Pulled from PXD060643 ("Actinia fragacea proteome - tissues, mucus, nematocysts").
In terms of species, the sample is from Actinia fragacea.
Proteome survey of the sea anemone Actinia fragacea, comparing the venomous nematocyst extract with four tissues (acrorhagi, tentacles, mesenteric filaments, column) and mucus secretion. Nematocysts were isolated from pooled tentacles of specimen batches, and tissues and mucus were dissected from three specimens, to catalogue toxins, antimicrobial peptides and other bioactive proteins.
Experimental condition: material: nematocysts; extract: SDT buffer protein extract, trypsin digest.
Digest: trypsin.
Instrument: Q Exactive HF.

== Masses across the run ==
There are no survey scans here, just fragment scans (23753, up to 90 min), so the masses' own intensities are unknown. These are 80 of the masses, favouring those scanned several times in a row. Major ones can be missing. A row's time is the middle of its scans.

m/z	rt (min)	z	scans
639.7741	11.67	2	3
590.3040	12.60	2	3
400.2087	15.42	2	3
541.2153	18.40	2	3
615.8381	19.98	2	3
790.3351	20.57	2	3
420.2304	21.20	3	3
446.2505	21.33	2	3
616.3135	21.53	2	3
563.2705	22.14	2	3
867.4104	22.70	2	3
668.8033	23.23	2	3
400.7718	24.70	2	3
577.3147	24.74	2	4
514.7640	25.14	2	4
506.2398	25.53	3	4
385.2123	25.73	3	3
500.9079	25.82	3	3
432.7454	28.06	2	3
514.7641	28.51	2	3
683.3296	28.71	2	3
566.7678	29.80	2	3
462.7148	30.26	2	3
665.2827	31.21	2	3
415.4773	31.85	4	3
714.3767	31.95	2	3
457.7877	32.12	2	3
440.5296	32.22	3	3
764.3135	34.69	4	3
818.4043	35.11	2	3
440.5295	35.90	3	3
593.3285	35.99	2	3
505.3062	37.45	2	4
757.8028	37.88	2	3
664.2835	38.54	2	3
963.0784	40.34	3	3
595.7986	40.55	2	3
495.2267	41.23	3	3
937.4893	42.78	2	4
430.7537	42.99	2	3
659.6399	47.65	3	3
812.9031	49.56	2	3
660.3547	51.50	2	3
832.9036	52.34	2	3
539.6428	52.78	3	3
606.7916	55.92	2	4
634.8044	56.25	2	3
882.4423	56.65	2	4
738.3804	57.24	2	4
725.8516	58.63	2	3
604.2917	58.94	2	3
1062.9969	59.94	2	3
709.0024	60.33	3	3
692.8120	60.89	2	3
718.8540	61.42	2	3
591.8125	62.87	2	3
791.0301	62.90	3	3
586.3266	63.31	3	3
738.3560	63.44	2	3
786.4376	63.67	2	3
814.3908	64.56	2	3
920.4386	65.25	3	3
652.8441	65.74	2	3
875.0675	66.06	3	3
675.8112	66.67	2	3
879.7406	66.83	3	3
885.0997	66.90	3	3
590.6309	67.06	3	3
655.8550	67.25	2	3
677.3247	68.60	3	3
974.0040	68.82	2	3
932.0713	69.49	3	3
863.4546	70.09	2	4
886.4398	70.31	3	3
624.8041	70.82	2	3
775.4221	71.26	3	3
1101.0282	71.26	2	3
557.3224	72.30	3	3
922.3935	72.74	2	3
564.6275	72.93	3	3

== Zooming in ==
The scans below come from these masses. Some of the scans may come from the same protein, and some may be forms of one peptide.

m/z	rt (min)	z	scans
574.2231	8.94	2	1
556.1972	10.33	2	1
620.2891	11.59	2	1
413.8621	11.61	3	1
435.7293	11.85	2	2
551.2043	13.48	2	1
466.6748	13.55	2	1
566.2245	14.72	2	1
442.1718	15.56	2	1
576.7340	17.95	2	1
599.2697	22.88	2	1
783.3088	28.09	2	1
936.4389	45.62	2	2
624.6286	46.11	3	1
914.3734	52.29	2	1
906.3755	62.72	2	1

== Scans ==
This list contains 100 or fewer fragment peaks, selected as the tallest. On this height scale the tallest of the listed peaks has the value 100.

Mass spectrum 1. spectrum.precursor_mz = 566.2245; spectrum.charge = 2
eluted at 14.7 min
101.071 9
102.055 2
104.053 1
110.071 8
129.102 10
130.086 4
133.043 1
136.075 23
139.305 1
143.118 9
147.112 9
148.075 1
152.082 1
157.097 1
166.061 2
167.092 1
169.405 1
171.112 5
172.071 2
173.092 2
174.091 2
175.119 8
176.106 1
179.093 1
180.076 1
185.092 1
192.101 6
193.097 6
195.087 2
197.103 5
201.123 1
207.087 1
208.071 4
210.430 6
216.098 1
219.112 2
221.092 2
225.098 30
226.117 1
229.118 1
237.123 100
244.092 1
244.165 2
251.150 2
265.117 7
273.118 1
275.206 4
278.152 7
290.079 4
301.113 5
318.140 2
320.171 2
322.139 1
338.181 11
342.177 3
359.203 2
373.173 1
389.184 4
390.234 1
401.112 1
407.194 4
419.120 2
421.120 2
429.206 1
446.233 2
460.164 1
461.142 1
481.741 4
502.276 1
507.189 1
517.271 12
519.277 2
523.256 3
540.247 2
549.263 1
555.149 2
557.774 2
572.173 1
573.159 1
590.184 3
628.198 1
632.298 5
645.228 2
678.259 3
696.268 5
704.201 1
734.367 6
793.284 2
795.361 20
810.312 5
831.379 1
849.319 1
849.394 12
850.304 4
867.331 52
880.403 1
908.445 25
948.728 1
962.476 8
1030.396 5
Hits:
1. TYGNEC[+57.0215]EMK (prob. 99%)
Protein: Neurogenic locus notch homolog protein 1-like isoform X1 (LOC116305499, A0A6P8IW82, Actinia tenebrosa)
Identified fragments: 102.055 immonium E; 104.053 immonium M; 129.102 y(1)-18; 130.086 y(1)-17; 133.043 immonium C(cam); 136.075 immonium Y; 147.112 y(1); 172.071 int(GN); 193.097 int(YG-28); 216.098 int(NE-28); 221.092 int(YG); 237.123 a(2); 244.092 int(NE); 265.117 b(2); 278.152 y(2); 290.079 int(EC[+57.0215]); 301.113 int(GNE); 322.139 b(3); 389.184 y(3)-18; 401.112 int(EC[+57.0215]E-18); 407.194 y(3); 419.120 int(EC[+57.0215]E); 421.120 int(C[+57.0215]EM); 461.142 int(GNEC[+57.0215]); 507.189 y(8)-17^2; 678.259 y(5)-18; 696.268 y(5); 793.284 y(6)-17; 810.312 y(6); 849.319 y(7)-18; 850.304 y(7)-17; 867.331 y(7); 1030.396 y(8)

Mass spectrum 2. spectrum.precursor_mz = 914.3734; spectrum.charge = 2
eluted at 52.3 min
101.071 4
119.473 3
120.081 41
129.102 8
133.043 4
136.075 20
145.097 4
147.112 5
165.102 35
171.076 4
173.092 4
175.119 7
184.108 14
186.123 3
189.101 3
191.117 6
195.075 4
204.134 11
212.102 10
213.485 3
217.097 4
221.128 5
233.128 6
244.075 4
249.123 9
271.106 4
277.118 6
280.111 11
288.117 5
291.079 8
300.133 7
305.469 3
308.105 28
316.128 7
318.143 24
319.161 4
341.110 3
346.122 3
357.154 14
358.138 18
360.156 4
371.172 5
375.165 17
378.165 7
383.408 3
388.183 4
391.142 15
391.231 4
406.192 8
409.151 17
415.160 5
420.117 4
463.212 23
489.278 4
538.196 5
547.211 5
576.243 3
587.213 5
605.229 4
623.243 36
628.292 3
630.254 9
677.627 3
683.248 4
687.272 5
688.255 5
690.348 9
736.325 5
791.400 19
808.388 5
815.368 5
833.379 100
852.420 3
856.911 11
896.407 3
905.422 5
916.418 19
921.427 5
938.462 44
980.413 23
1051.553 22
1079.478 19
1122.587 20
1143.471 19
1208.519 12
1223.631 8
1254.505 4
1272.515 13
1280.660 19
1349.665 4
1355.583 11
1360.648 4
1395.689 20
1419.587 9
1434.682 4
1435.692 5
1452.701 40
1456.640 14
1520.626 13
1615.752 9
Hits:
1. FC[+57.0215]TFEYM[+15.9949]PIC[+57.0215]GSDGK (prob. 99%)
Protein: Neurogenic locus notch homolog protein 1-like isoform X1 (LOC116305499, A0A6P8IW82, Actinia tenebrosa)
Identified fragments: 120.081 immonium F; 129.102 y(1)-18; 133.043 immonium C(cam); 136.075 immonium Y; 147.112 y(1); 186.123 y(2)-18; 204.134 y(2); 280.111 a(2); 308.105 b(2); 319.161 y(3); 360.156 y(7)-17^2; 371.172 int(PIC[+57.0215]); 378.165 int(TFE); 388.183 y(4)-18; 391.142 b(3)-18; 406.192 y(4); 409.151 b(3); 420.117 int(C[+57.0215]GSD); 463.212 y(5); 538.196 int(C[+57.0215]TFE); 587.213 int(FEYM[+15.9949]); 605.229 y(6)-18; 623.243 y(6); 630.254 int(PIC[+57.0215]GSD); 736.325 y(7); 815.368 y(8)-18; 833.379 y(8); 916.418 y(9)-64; 980.413 y(9); 1079.478 y(10)-64; 1143.471 y(10); 1208.519 y(11)-64; 1254.505 y(11)-18; 1272.515 y(11); 1355.583 y(12)-64; 1419.587 y(12); 1456.640 y(13)-64; 1520.626 y(13)

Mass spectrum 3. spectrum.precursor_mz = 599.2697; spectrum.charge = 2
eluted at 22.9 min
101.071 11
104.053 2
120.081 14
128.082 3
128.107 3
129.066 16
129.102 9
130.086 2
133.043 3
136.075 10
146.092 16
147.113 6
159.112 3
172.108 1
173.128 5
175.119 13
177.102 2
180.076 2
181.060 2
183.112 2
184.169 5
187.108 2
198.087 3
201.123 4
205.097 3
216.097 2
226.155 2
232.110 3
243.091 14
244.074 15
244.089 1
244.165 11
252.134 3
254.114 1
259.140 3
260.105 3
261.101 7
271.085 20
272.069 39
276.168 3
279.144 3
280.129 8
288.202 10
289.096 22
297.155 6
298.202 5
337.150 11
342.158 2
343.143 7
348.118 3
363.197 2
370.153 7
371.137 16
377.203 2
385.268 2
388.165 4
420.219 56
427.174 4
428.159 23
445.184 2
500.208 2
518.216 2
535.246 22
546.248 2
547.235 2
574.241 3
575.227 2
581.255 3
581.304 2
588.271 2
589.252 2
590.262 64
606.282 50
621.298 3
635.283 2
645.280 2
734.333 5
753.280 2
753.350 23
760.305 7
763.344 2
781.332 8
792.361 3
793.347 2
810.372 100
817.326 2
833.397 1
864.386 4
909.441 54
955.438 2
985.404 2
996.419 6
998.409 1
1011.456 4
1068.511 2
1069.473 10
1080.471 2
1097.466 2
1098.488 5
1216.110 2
Hits:
1. QC[+57.0215]VGFADGSTR (prob. 99%)
Protein: Neurogenic locus notch homolog protein 1-like isoform X1 (LOC116305499, A0A6P8IW82, Actinia tenebrosa)
Identified fragments: 101.071 a(1); 120.081 immonium F; 133.043 immonium C(cam); 175.119 y(1); 177.102 int(GF-28); 205.097 int(GF); 232.110 int(C[+57.0215]V-28); 259.140 y(2)-17; 260.105 int(C[+57.0215]V); 261.101 a(2); 271.085 b(2)-18; 272.069 b(2)-17; 276.168 y(2); 289.096 b(2); 363.197 y(3); 370.153 b(3)-18; 371.137 b(3)-17; 388.165 b(3); 420.219 y(4); 427.174 b(4)-18; 428.159 b(4)-17; 445.184 b(4); 518.216 y(5)-17; 535.246 y(5); 574.241 b(5)-18; 575.227 b(5)-17; 588.271 y(6)-18; 589.252 y(6)-17; 590.262 precursor-18^2; 606.282 y(6); 645.280 b(6)-18; 753.350 y(7); 760.305 b(7)-18; 792.361 y(8)-18; 793.347 y(8)-17; 810.372 y(8); 817.326 b(8)-18; 909.441 y(9); 1069.473 y(10)

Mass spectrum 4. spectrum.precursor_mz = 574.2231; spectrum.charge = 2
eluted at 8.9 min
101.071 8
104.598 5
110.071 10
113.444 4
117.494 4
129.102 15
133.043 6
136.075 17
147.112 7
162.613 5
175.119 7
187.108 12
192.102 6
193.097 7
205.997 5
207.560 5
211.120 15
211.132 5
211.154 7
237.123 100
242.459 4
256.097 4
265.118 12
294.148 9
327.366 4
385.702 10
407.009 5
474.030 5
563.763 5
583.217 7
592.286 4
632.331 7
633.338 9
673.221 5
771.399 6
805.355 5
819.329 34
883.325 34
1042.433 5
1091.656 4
Relative to scan 1, the neutral mass is about 16.00 Da heavier. The peaks in common include scan 1's b(2) and y(1). Moved by the same mass: scan 1's y(2) to 294.148, y(7) to 883.325.
Hits:
1. TYGNEC[+57.0215]EM[+15.9949]K (prob. 99%)
Protein: Neurogenic locus notch homolog protein 1-like isoform X1 (LOC116305499, A0A6P8IW82, Actinia tenebrosa)
Identified fragments: 129.102 y(1)-18; 133.043 immonium C(cam); 136.075 immonium Y; 147.112 y(1); 237.123 a(2); 265.118 b(2); 294.148 y(2); 583.217 y(4); 819.329 y(7)-64; 883.325 y(7)

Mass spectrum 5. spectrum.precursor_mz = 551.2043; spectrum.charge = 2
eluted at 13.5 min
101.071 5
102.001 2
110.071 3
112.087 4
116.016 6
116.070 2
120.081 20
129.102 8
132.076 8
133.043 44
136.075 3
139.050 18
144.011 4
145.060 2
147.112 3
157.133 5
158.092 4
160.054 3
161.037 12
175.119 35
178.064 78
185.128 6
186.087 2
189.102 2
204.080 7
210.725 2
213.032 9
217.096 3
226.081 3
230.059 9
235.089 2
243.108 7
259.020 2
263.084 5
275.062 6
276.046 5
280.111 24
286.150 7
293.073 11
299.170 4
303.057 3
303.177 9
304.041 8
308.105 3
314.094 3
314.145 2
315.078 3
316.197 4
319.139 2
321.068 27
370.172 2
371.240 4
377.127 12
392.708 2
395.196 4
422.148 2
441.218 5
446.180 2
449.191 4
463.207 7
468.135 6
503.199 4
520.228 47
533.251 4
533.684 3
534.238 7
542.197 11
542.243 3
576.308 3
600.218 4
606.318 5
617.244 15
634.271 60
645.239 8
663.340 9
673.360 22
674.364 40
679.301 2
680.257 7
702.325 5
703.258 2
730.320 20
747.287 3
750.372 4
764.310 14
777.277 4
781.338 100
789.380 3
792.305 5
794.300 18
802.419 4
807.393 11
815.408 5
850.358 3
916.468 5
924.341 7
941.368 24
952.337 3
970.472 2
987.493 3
Hits:
1. C[+57.0215]C[+57.0215]FNGC[+57.0215]QR (prob. 99%)
Protein: Neurogenic locus notch homolog protein 1-like isoform X1 (LOC116305499, A0A6P8IW82, Actinia tenebrosa)
Identified fragments: 101.071 immonium Q; 112.087 immonium R-17; 120.081 immonium F; 133.043 a(1); 158.092 y(1)-17; 175.119 y(1); 280.111 int(C[+57.0215]F-28); 286.150 y(2)-17; 293.073 a(2); 303.057 b(2)-18; 303.177 y(2); 308.105 int(C[+57.0215]F); 319.139 int(FNG); 321.068 b(2); 422.148 int(C[+57.0215]FN); 446.180 y(3)-17; 463.207 y(3); 468.135 b(3); 503.199 y(4)-17; 520.228 y(4); 542.197 precursor-18^2; 617.244 y(5)-17; 634.271 y(5); 764.310 y(6)-17; 781.338 y(6); 924.341 y(7)-17; 941.368 y(7)

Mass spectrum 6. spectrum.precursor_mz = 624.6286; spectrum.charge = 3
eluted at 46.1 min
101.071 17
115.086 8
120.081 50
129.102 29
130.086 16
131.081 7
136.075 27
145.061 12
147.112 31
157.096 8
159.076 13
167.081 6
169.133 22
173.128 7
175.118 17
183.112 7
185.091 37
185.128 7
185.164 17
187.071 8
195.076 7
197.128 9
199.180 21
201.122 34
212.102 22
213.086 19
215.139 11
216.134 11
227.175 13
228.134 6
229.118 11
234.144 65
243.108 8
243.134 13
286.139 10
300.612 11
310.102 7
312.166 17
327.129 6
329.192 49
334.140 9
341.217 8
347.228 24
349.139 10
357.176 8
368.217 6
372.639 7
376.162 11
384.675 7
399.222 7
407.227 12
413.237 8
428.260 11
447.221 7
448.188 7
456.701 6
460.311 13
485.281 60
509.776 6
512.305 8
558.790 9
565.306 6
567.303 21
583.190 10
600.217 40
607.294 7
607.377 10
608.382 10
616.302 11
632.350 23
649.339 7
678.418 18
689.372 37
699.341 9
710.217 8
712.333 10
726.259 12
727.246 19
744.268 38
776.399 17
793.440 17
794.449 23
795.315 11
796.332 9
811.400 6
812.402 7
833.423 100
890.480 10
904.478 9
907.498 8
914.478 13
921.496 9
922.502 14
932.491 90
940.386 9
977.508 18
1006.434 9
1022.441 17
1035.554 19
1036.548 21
Hits:
1. GSPNC[+57.0215]NNPVVGSGFGVPGR (prob. 90%)
Protein: Neurogenic locus notch homolog protein 1-like isoform X1 (LOC116305499, A0A6P8IW82, Actinia tenebrosa)
Identified fragments: 120.081 immonium F; 145.061 b(2); 175.118 y(1); 312.166 y(3)-17; 329.192 y(3); 428.260 y(4); 485.281 y(5); 600.217 int(PNC[+57.0215]NN); 632.350 y(6); 689.372 y(7); 726.259 b(7)-18; 727.246 b(7)-17; 744.268 b(7); 776.399 y(8); 833.423 y(9); 914.478 y(10)-18; 932.491 y(10); 940.386 b(9); 1022.441 b(10)-17
Another precursor seems to contribute: DPNQDAFLISK (2+), giving 147.112 y(1); 213.086 b(2); 234.144 y(2); 327.129 b(3); 347.228 y(3); 460.311 y(4); 607.377 y(5); 678.418 y(6); 793.440 y(7); 921.496 y(8)

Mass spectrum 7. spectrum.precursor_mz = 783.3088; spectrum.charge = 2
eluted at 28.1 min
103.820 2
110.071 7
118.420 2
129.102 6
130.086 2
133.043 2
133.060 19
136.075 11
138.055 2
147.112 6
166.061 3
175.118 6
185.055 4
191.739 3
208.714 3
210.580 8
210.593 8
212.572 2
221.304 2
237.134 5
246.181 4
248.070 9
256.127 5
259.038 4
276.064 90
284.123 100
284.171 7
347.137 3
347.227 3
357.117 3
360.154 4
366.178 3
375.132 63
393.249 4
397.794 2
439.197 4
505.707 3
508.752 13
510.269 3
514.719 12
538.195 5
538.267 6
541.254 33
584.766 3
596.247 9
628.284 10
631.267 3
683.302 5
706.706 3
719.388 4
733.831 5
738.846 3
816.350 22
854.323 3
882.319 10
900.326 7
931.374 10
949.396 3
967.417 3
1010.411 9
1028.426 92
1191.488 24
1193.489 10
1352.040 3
Hits:
1. DC[+57.0215]VYPDGMSPC[+57.0215]HK (prob. 90%)
Protein: Neurogenic locus notch homolog protein 1-like isoform X1 (LOC116305499, A0A6P8IW82, Actinia tenebrosa)
Identified fragments: 110.071 immonium H; 129.102 y(1)-18; 130.086 y(1)-17; 133.043 immonium C(cam); 136.075 immonium Y; 147.112 y(1); 248.070 a(2); 276.064 b(2); 284.171 y(2); 347.137 a(3); 357.117 b(3)-18; 375.132 b(3); 505.707 y(9)-18^2; 514.719 y(9)^2; 538.195 b(4); 541.254 y(4); 596.247 y(10)^2; 628.284 y(5); 816.350 y(7); 931.374 y(8); 1010.411 y(9)-18; 1028.426 y(9); 1191.488 y(10)

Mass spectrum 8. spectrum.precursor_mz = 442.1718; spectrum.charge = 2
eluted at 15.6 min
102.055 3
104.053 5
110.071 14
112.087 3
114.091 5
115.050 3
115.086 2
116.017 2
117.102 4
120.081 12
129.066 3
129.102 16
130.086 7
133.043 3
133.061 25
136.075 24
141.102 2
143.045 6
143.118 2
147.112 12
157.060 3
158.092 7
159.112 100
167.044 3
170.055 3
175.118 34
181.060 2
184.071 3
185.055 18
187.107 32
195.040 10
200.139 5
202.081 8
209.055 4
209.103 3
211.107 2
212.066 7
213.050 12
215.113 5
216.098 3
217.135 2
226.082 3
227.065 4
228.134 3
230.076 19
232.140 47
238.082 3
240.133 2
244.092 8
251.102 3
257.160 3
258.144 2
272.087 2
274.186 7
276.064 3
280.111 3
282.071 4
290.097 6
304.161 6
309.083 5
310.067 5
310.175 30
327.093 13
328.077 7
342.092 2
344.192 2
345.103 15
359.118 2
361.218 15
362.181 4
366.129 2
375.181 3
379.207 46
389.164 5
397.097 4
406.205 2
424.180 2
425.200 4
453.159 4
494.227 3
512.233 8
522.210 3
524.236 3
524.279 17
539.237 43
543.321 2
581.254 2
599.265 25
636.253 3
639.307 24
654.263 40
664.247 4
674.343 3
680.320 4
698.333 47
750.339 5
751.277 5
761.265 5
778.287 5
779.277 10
Hits:
1. DNDC[+57.0215]FGR (prob. 99%)
Protein: Neurogenic locus notch homolog protein 1-like isoform X1 (LOC116305499, A0A6P8IW82, Actinia tenebrosa)
Identified fragments: 112.087 immonium R-17; 120.081 immonium F; 133.043 immonium C(cam); 158.092 y(1)-17; 175.118 y(1); 202.081 a(2); 212.066 b(2)-18; 213.050 b(2)-17; 215.113 y(2)-17; 230.076 b(2); 232.140 y(2); 327.093 b(3)-18; 328.077 b(3)-17; 345.103 b(3); 362.181 y(3)-17; 379.207 y(3); 522.210 y(4)-17; 539.237 y(4); 636.253 y(5)-18; 654.263 y(5); 751.277 y(6)-17
Another precursor seems to contribute: SVVSSDYK (2+), giving 147.112 y(1); 187.107 b(2); 310.175 y(2); 425.200 y(3); 512.233 y(4); 599.265 y(5); 698.333 y(6)

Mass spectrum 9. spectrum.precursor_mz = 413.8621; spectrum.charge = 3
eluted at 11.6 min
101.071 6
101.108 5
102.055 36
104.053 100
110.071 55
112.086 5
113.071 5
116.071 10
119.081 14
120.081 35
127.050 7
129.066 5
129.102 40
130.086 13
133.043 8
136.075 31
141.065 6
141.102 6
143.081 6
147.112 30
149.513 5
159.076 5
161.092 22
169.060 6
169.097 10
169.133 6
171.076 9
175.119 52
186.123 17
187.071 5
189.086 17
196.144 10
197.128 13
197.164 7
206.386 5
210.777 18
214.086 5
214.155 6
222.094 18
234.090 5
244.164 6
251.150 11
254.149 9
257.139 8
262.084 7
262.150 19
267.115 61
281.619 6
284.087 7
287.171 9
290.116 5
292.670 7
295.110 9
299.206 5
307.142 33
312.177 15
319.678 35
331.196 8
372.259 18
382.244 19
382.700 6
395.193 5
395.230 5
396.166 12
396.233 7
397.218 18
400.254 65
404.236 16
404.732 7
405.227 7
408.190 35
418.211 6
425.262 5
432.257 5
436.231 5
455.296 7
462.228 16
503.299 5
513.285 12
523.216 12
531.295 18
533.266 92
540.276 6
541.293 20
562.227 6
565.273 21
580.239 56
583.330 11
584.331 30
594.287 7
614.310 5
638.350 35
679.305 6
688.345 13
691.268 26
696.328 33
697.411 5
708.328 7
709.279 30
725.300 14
Hits:
1. KGTIMEGDTC[+57.0215]K (prob. 99%)
Protein: Neurogenic locus notch homolog protein 1-like isoform X1 (LOC116305499, A0A6P8IW82, Actinia tenebrosa)
Identified fragments: 101.108 a(1); 102.055 immonium E; 104.053 immonium M; 129.102 y(1)-18; 130.086 y(1)-17; 133.043 immonium C(cam); 147.112 y(1); 169.097 b(2)-17; 186.123 b(2); 281.619 y(5)-18^2; 287.171 b(3); 290.116 y(2)-17; 307.142 y(2); 372.259 a(4); 382.244 b(4)-18; 400.254 b(4); 408.190 y(3); 503.299 a(5); 513.285 b(5)-18; 523.216 y(4); 531.295 b(5); 562.227 y(5)-18; 580.239 y(5); 691.268 y(6)-18; 709.279 y(6)

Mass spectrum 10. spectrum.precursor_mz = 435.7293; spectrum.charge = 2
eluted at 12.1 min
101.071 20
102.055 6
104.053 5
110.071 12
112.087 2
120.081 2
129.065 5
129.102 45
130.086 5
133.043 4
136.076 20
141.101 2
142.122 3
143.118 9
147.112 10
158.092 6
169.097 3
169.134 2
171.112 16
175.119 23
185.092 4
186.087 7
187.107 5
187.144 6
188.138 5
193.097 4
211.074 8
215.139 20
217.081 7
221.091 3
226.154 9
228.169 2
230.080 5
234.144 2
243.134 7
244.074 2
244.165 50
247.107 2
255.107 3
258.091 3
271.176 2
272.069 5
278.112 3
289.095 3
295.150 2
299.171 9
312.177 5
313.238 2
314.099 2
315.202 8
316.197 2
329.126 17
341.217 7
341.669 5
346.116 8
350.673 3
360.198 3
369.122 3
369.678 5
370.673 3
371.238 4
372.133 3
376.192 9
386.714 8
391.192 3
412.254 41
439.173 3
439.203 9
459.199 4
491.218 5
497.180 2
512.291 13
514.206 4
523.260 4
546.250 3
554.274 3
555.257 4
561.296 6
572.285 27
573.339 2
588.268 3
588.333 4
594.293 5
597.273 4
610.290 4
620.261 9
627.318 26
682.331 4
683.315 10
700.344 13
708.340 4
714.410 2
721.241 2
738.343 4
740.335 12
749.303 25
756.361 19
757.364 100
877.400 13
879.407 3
Hits:
1. LGQC[+57.0215]PAPK (prob. 99%)
Protein: Neurogenic locus notch homolog protein 1-like isoform X1 (LOC116305499, A0A6P8IW82, Actinia tenebrosa)
Identified fragments: 101.071 immonium Q; 129.102 y(1)-18; 130.086 y(1)-17; 133.043 immonium C(cam); 143.118 a(2); 147.112 y(1); 171.112 b(2); 226.154 y(2)-18; 244.165 y(2); 271.176 a(3); 299.171 b(3); 315.202 y(3); 329.126 int(C[+57.0215]PA); 346.116 int(GQC[+57.0215]); 350.673 y(6)^2; 370.673 y(7)-17^2; 412.254 y(4); 459.199 b(4); 555.257 y(5)-17; 572.285 y(5); 683.315 y(6)-17; 700.344 y(6); 740.335 y(7)-17; 757.364 y(7)

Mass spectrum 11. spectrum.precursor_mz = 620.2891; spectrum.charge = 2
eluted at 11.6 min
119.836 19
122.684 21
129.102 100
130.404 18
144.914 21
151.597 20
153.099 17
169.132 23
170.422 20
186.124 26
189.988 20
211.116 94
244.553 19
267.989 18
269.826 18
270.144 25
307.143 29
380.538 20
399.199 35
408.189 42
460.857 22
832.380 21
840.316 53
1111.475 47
Same neutral mass as scan 9, in a different charge state and at about the same time. Recurring here: scan 9's b(2), y(2) and y(3).
Hits:
1. KGTIMEGDTC[+57.0215]K (prob. 99%)
Protein: Neurogenic locus notch homolog protein 1-like isoform X1 (LOC116305499, A0A6P8IW82, Actinia tenebrosa)
Identified fragments: 129.102 y(1)-18; 186.124 b(2); 270.144 b(3)-17; 307.143 y(2); 408.189 y(3); 832.380 b(8); 840.316 y(7); 1111.475 y(10)

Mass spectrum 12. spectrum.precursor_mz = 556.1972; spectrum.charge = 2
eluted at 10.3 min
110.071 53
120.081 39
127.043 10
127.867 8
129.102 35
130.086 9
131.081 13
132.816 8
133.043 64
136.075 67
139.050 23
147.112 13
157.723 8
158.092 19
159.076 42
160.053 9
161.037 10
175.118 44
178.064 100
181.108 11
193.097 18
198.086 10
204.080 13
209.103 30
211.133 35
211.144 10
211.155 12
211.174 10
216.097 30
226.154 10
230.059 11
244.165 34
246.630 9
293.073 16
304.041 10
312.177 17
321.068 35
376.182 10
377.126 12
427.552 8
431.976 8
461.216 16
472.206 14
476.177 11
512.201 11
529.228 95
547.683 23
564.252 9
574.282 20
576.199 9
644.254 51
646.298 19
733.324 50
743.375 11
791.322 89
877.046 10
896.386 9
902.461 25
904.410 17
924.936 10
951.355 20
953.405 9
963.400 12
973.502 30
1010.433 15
Hits:
1. C[+57.0215]C[+57.0215]FDGC[+57.0215]HR (prob. 99%)
Protein: Neurogenic locus notch homolog protein 1-like isoform X1 (LOC116305499, A0A6P8IW82, Actinia tenebrosa)
Identified fragments: 110.071 immonium H; 120.081 immonium F; 133.043 a(1); 158.092 y(1)-17; 175.118 y(1); 293.073 a(2); 312.177 y(2); 321.068 b(2); 472.206 y(3); 476.177 y(7)^2; 512.201 y(4)-17; 529.228 y(4); 547.683 precursor-17^2; 644.254 y(5); 791.322 y(6); 951.355 y(7)

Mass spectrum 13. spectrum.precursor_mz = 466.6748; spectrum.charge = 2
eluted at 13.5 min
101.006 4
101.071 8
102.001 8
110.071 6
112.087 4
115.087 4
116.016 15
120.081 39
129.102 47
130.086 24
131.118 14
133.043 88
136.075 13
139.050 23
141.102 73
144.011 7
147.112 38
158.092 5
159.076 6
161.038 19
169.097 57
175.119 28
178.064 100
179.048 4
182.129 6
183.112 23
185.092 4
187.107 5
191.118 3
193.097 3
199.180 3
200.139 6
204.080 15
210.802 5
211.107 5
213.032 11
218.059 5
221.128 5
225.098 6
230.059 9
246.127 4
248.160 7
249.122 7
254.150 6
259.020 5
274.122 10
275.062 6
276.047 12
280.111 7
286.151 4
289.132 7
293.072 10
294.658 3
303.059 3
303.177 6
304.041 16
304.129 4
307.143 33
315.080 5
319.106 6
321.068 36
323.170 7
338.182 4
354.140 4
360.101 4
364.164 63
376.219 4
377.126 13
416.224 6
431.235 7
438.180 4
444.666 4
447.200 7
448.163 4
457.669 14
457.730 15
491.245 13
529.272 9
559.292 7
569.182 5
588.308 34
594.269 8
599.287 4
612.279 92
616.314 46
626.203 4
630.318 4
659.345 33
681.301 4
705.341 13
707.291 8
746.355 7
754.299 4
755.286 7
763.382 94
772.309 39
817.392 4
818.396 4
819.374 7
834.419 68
Hits:
1. C[+57.0215]C[+57.0215]FTGC[+57.0215]K (prob. 98%)
Protein: Neurogenic locus notch homolog protein 1-like isoform X1 (LOC116305499, A0A6P8IW82, Actinia tenebrosa)
Identified fragments: 120.081 immonium F; 129.102 y(1)-18; 130.086 y(1)-17; 133.043 a(1); 147.112 y(1); 289.132 y(2)-18; 293.072 a(2); 303.059 b(2)-18; 307.143 y(2); 319.106 int(TGC[+57.0215]); 321.068 b(2); 364.164 y(3); 447.200 y(4)-18; 457.669 precursor-18^2; 569.182 b(4); 594.269 y(5)-18; 612.279 y(5); 626.203 b(5); 754.299 y(6)-18; 755.286 y(6)-17; 772.309 y(6)

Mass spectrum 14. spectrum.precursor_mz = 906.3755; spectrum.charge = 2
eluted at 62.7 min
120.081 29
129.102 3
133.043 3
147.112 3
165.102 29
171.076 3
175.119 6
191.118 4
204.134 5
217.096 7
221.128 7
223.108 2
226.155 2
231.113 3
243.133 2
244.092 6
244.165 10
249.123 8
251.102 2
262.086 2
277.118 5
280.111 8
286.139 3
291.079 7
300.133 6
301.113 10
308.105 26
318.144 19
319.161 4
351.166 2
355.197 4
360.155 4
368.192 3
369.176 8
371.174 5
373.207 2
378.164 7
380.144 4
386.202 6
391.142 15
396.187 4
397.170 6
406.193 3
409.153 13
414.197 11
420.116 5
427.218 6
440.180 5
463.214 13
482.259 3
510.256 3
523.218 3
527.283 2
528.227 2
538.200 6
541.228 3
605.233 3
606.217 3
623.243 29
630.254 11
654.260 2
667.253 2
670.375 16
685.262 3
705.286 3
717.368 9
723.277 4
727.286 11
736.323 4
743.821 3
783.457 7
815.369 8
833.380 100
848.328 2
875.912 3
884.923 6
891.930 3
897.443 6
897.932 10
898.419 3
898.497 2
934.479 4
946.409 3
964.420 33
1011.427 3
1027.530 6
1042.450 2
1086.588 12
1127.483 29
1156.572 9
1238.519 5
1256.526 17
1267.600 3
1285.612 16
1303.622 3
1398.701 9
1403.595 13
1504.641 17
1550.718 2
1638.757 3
Compared with scan 2, the neutral mass is about 16.00 Da lighter. The peaks in common include that scan's y(1), y(2), y(3), y(4), y(5), y(6), y(7) and y(8). Shifted by that mass: that scan's y(9) to 964.420, y(10) to 1127.483, y(11) to 1256.526, y(12) to 1403.595, y(13) to 1504.641.
Hits:
1. FC[+57.0215]TFEYMPIC[+57.0215]GSDGK (prob. 99%)
Protein: Neurogenic locus notch homolog protein 1-like isoform X1 (LOC116305499, A0A6P8IW82, Actinia tenebrosa)
Identified fragments: 120.081 immonium F; 129.102 y(1)-18; 133.043 immonium C(cam); 147.112 y(1); 204.134 y(2); 221.128 int(TF-28); 231.113 int(TF-18); 249.123 int(TF); 262.086 int(C[+57.0215]T); 277.118 int(FE); 280.111 a(2); 308.105 b(2); 319.161 y(3); 360.155 y(7)-17^2; 371.174 int(PIC[+57.0215]); 378.164 int(TFE); 391.142 b(3)-18; 406.193 y(4); 409.153 b(3); 420.116 int(C[+57.0215]GSD); 440.180 int(FEY); 463.214 y(5); 541.228 int(TFEY); 605.233 y(6)-18; 606.217 y(6)-17; 623.243 y(6); 630.254 int(PIC[+57.0215]GSD); 667.253 b(5)-18; 685.262 b(5); 736.323 y(7); 743.821 y(13)-18^2; 815.369 y(8)-18; 833.380 y(8); 848.328 b(6); 946.409 y(9)-18; 964.420 y(9); 1127.483 y(10); 1238.519 y(11)-18; 1256.526 y(11); 1403.595 y(12); 1504.641 y(13)

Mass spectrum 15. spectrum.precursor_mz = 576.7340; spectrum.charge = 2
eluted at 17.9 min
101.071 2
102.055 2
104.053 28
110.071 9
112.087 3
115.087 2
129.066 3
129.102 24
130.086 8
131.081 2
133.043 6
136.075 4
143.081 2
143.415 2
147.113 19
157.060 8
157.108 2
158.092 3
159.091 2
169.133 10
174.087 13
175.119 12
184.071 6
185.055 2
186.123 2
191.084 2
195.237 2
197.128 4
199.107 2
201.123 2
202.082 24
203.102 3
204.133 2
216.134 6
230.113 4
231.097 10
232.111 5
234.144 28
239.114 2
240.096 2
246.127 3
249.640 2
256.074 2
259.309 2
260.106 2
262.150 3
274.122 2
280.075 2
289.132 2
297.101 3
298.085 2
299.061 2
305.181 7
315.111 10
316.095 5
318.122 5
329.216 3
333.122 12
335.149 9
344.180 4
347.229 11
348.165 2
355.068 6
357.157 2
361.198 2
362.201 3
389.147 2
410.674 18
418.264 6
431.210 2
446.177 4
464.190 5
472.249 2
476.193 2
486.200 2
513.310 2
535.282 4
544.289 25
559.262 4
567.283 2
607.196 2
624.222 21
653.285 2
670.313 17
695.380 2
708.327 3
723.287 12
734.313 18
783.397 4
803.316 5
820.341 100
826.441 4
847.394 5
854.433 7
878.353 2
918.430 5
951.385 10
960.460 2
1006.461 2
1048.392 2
Hits:
1. NSMPVC[+57.0215]EC[+57.0215]R (prob. 99%)
Protein: Neurogenic locus notch homolog protein 1-like isoform X1 (LOC116305499, A0A6P8IW82, Actinia tenebrosa)
Identified fragments: 102.055 immonium E; 104.053 immonium M; 112.087 immonium R-17; 133.043 immonium C(cam); 157.108 y(1)-18; 158.092 y(1)-17; 169.133 int(PV-28); 174.087 a(2); 175.119 y(1); 184.071 b(2)-18; 185.055 b(2)-17; 197.128 int(PV); 202.082 b(2); 232.111 int(VC[+57.0215]-28); 260.106 int(VC[+57.0215]); 315.111 b(3)-18; 316.095 b(3)-17; 318.122 y(2)-17; 333.122 b(3); 335.149 y(2); 357.157 int(PVC[+57.0215]); 389.147 int(VC[+57.0215]E); 410.674 y(6)^2; 446.177 y(3)-18; 464.190 y(3); 476.193 y(7)^2; 486.200 int(PVC[+57.0215]E); 607.196 y(4)-17; 624.222 y(4); 723.287 y(5); 803.316 y(6)-17; 820.341 y(6); 951.385 y(7)

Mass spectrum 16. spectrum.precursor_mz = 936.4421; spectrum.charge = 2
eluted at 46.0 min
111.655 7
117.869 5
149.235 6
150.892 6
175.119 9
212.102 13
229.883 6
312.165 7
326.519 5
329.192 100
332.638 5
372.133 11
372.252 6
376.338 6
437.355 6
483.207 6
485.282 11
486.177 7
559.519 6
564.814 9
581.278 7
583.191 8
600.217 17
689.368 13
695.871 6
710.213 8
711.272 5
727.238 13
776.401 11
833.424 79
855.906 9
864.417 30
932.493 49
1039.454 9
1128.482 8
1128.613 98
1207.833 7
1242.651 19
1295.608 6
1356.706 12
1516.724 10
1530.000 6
The same neutral mass as scan 6, in a different charge state and at about the same time. Shared peaks include scan 6's y(1), y(3), y(5), y(7), y(8), y(9) and y(10).
Hits:
1. GSPNC[+57.0215]NNPVVGSGFGVPGR (prob. 99%)
Protein: Neurogenic locus notch homolog protein 1-like isoform X1 (LOC116305499, A0A6P8IW82, Actinia tenebrosa)
Identified fragments: 175.119 y(1); 212.102 int(PN); 312.165 y(3)-17; 329.192 y(3); 372.133 int(PNC[+57.0215]); 485.282 y(5); 486.177 int(PNC[+57.0215]N); 564.814 y(12)^2; 600.217 int(PNC[+57.0215]NN); 689.368 y(7); 727.238 b(7)-17; 776.401 y(8); 833.424 y(9); 855.906 y(17)-17^2; 864.417 y(17)^2; 932.493 y(10); 1039.454 b(10); 1128.613 y(12); 1242.651 y(13); 1356.706 y(14); 1516.724 y(15)

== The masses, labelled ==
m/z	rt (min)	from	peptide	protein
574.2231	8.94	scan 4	TYGNEC[+57.0215]EM[+15.9949]K	Neurogenic locus notch homolog protein 1-like isoform X1 (A0A6P8IW82)
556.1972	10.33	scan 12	C[+57.0215]C[+57.0215]FDGC[+57.0215]HR	Neurogenic locus notch homolog protein 1-like isoform X1 (A0A6P8IW82)
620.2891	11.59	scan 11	KGTIMEGDTC[+57.0215]K	Neurogenic locus notch homolog protein 1-like isoform X1 (A0A6P8IW82)
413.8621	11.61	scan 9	KGTIMEGDTC[+57.0215]K	Neurogenic locus notch homolog protein 1-like isoform X1 (A0A6P8IW82)
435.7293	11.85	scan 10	LGQC[+57.0215]PAPK	Neurogenic locus notch homolog protein 1-like isoform X1 (A0A6P8IW82)
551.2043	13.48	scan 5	C[+57.0215]C[+57.0215]FNGC[+57.0215]QR	Neurogenic locus notch homolog protein 1-like isoform X1 (A0A6P8IW82)
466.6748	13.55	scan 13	C[+57.0215]C[+57.0215]FTGC[+57.0215]K	Neurogenic locus notch homolog protein 1-like isoform X1 (A0A6P8IW82)
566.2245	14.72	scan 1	TYGNEC[+57.0215]EMK	Neurogenic locus notch homolog protein 1-like isoform X1 (A0A6P8IW82)
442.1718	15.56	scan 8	DNDC[+57.0215]FGR	Neurogenic locus notch homolog protein 1-like isoform X1 (A0A6P8IW82)
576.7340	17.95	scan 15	NSMPVC[+57.0215]EC[+57.0215]R	Neurogenic locus notch homolog protein 1-like isoform X1 (A0A6P8IW82)
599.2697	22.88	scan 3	QC[+57.0215]VGFADGSTR	Neurogenic locus notch homolog protein 1-like isoform X1 (A0A6P8IW82)
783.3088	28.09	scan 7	DC[+57.0215]VYPDGMSPC[+57.0215]HK	Neurogenic locus notch homolog protein 1-like isoform X1 (A0A6P8IW82)
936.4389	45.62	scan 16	GSPNC[+57.0215]NNPVVGSGFGVPGR	Neurogenic locus notch homolog protein 1-like isoform X1 (A0A6P8IW82)
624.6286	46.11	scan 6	GSPNC[+57.0215]NNPVVGSGFGVPGR	Neurogenic locus notch homolog protein 1-like isoform X1 (A0A6P8IW82)
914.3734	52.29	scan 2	FC[+57.0215]TFEYM[+15.9949]PIC[+57.0215]GSDGK	Neurogenic locus notch homolog protein 1-like isoform X1 (A0A6P8IW82)
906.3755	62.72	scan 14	FC[+57.0215]TFEYMPIC[+57.0215]GSDGK	Neurogenic locus notch homolog protein 1-like isoform X1 (A0A6P8IW82)

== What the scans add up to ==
- Scans 1, 2, 3, 4, 5, 6, 7, 8, 9, 10, 11, 12, 13, 14, 15 and 16: 12 peptides of Neurogenic locus notch homolog protein 1-like isoform X1 (LOC116305499, A0A6P8IW82, Actinia tenebrosa). These scans cover residues 528-535, 553-560, 634-640, 695-701, 932-944, 998-1016, 1048-1055, 1240-1263, 1306-1314, 1498-1508 and 1513-1523 of its 2347 residues.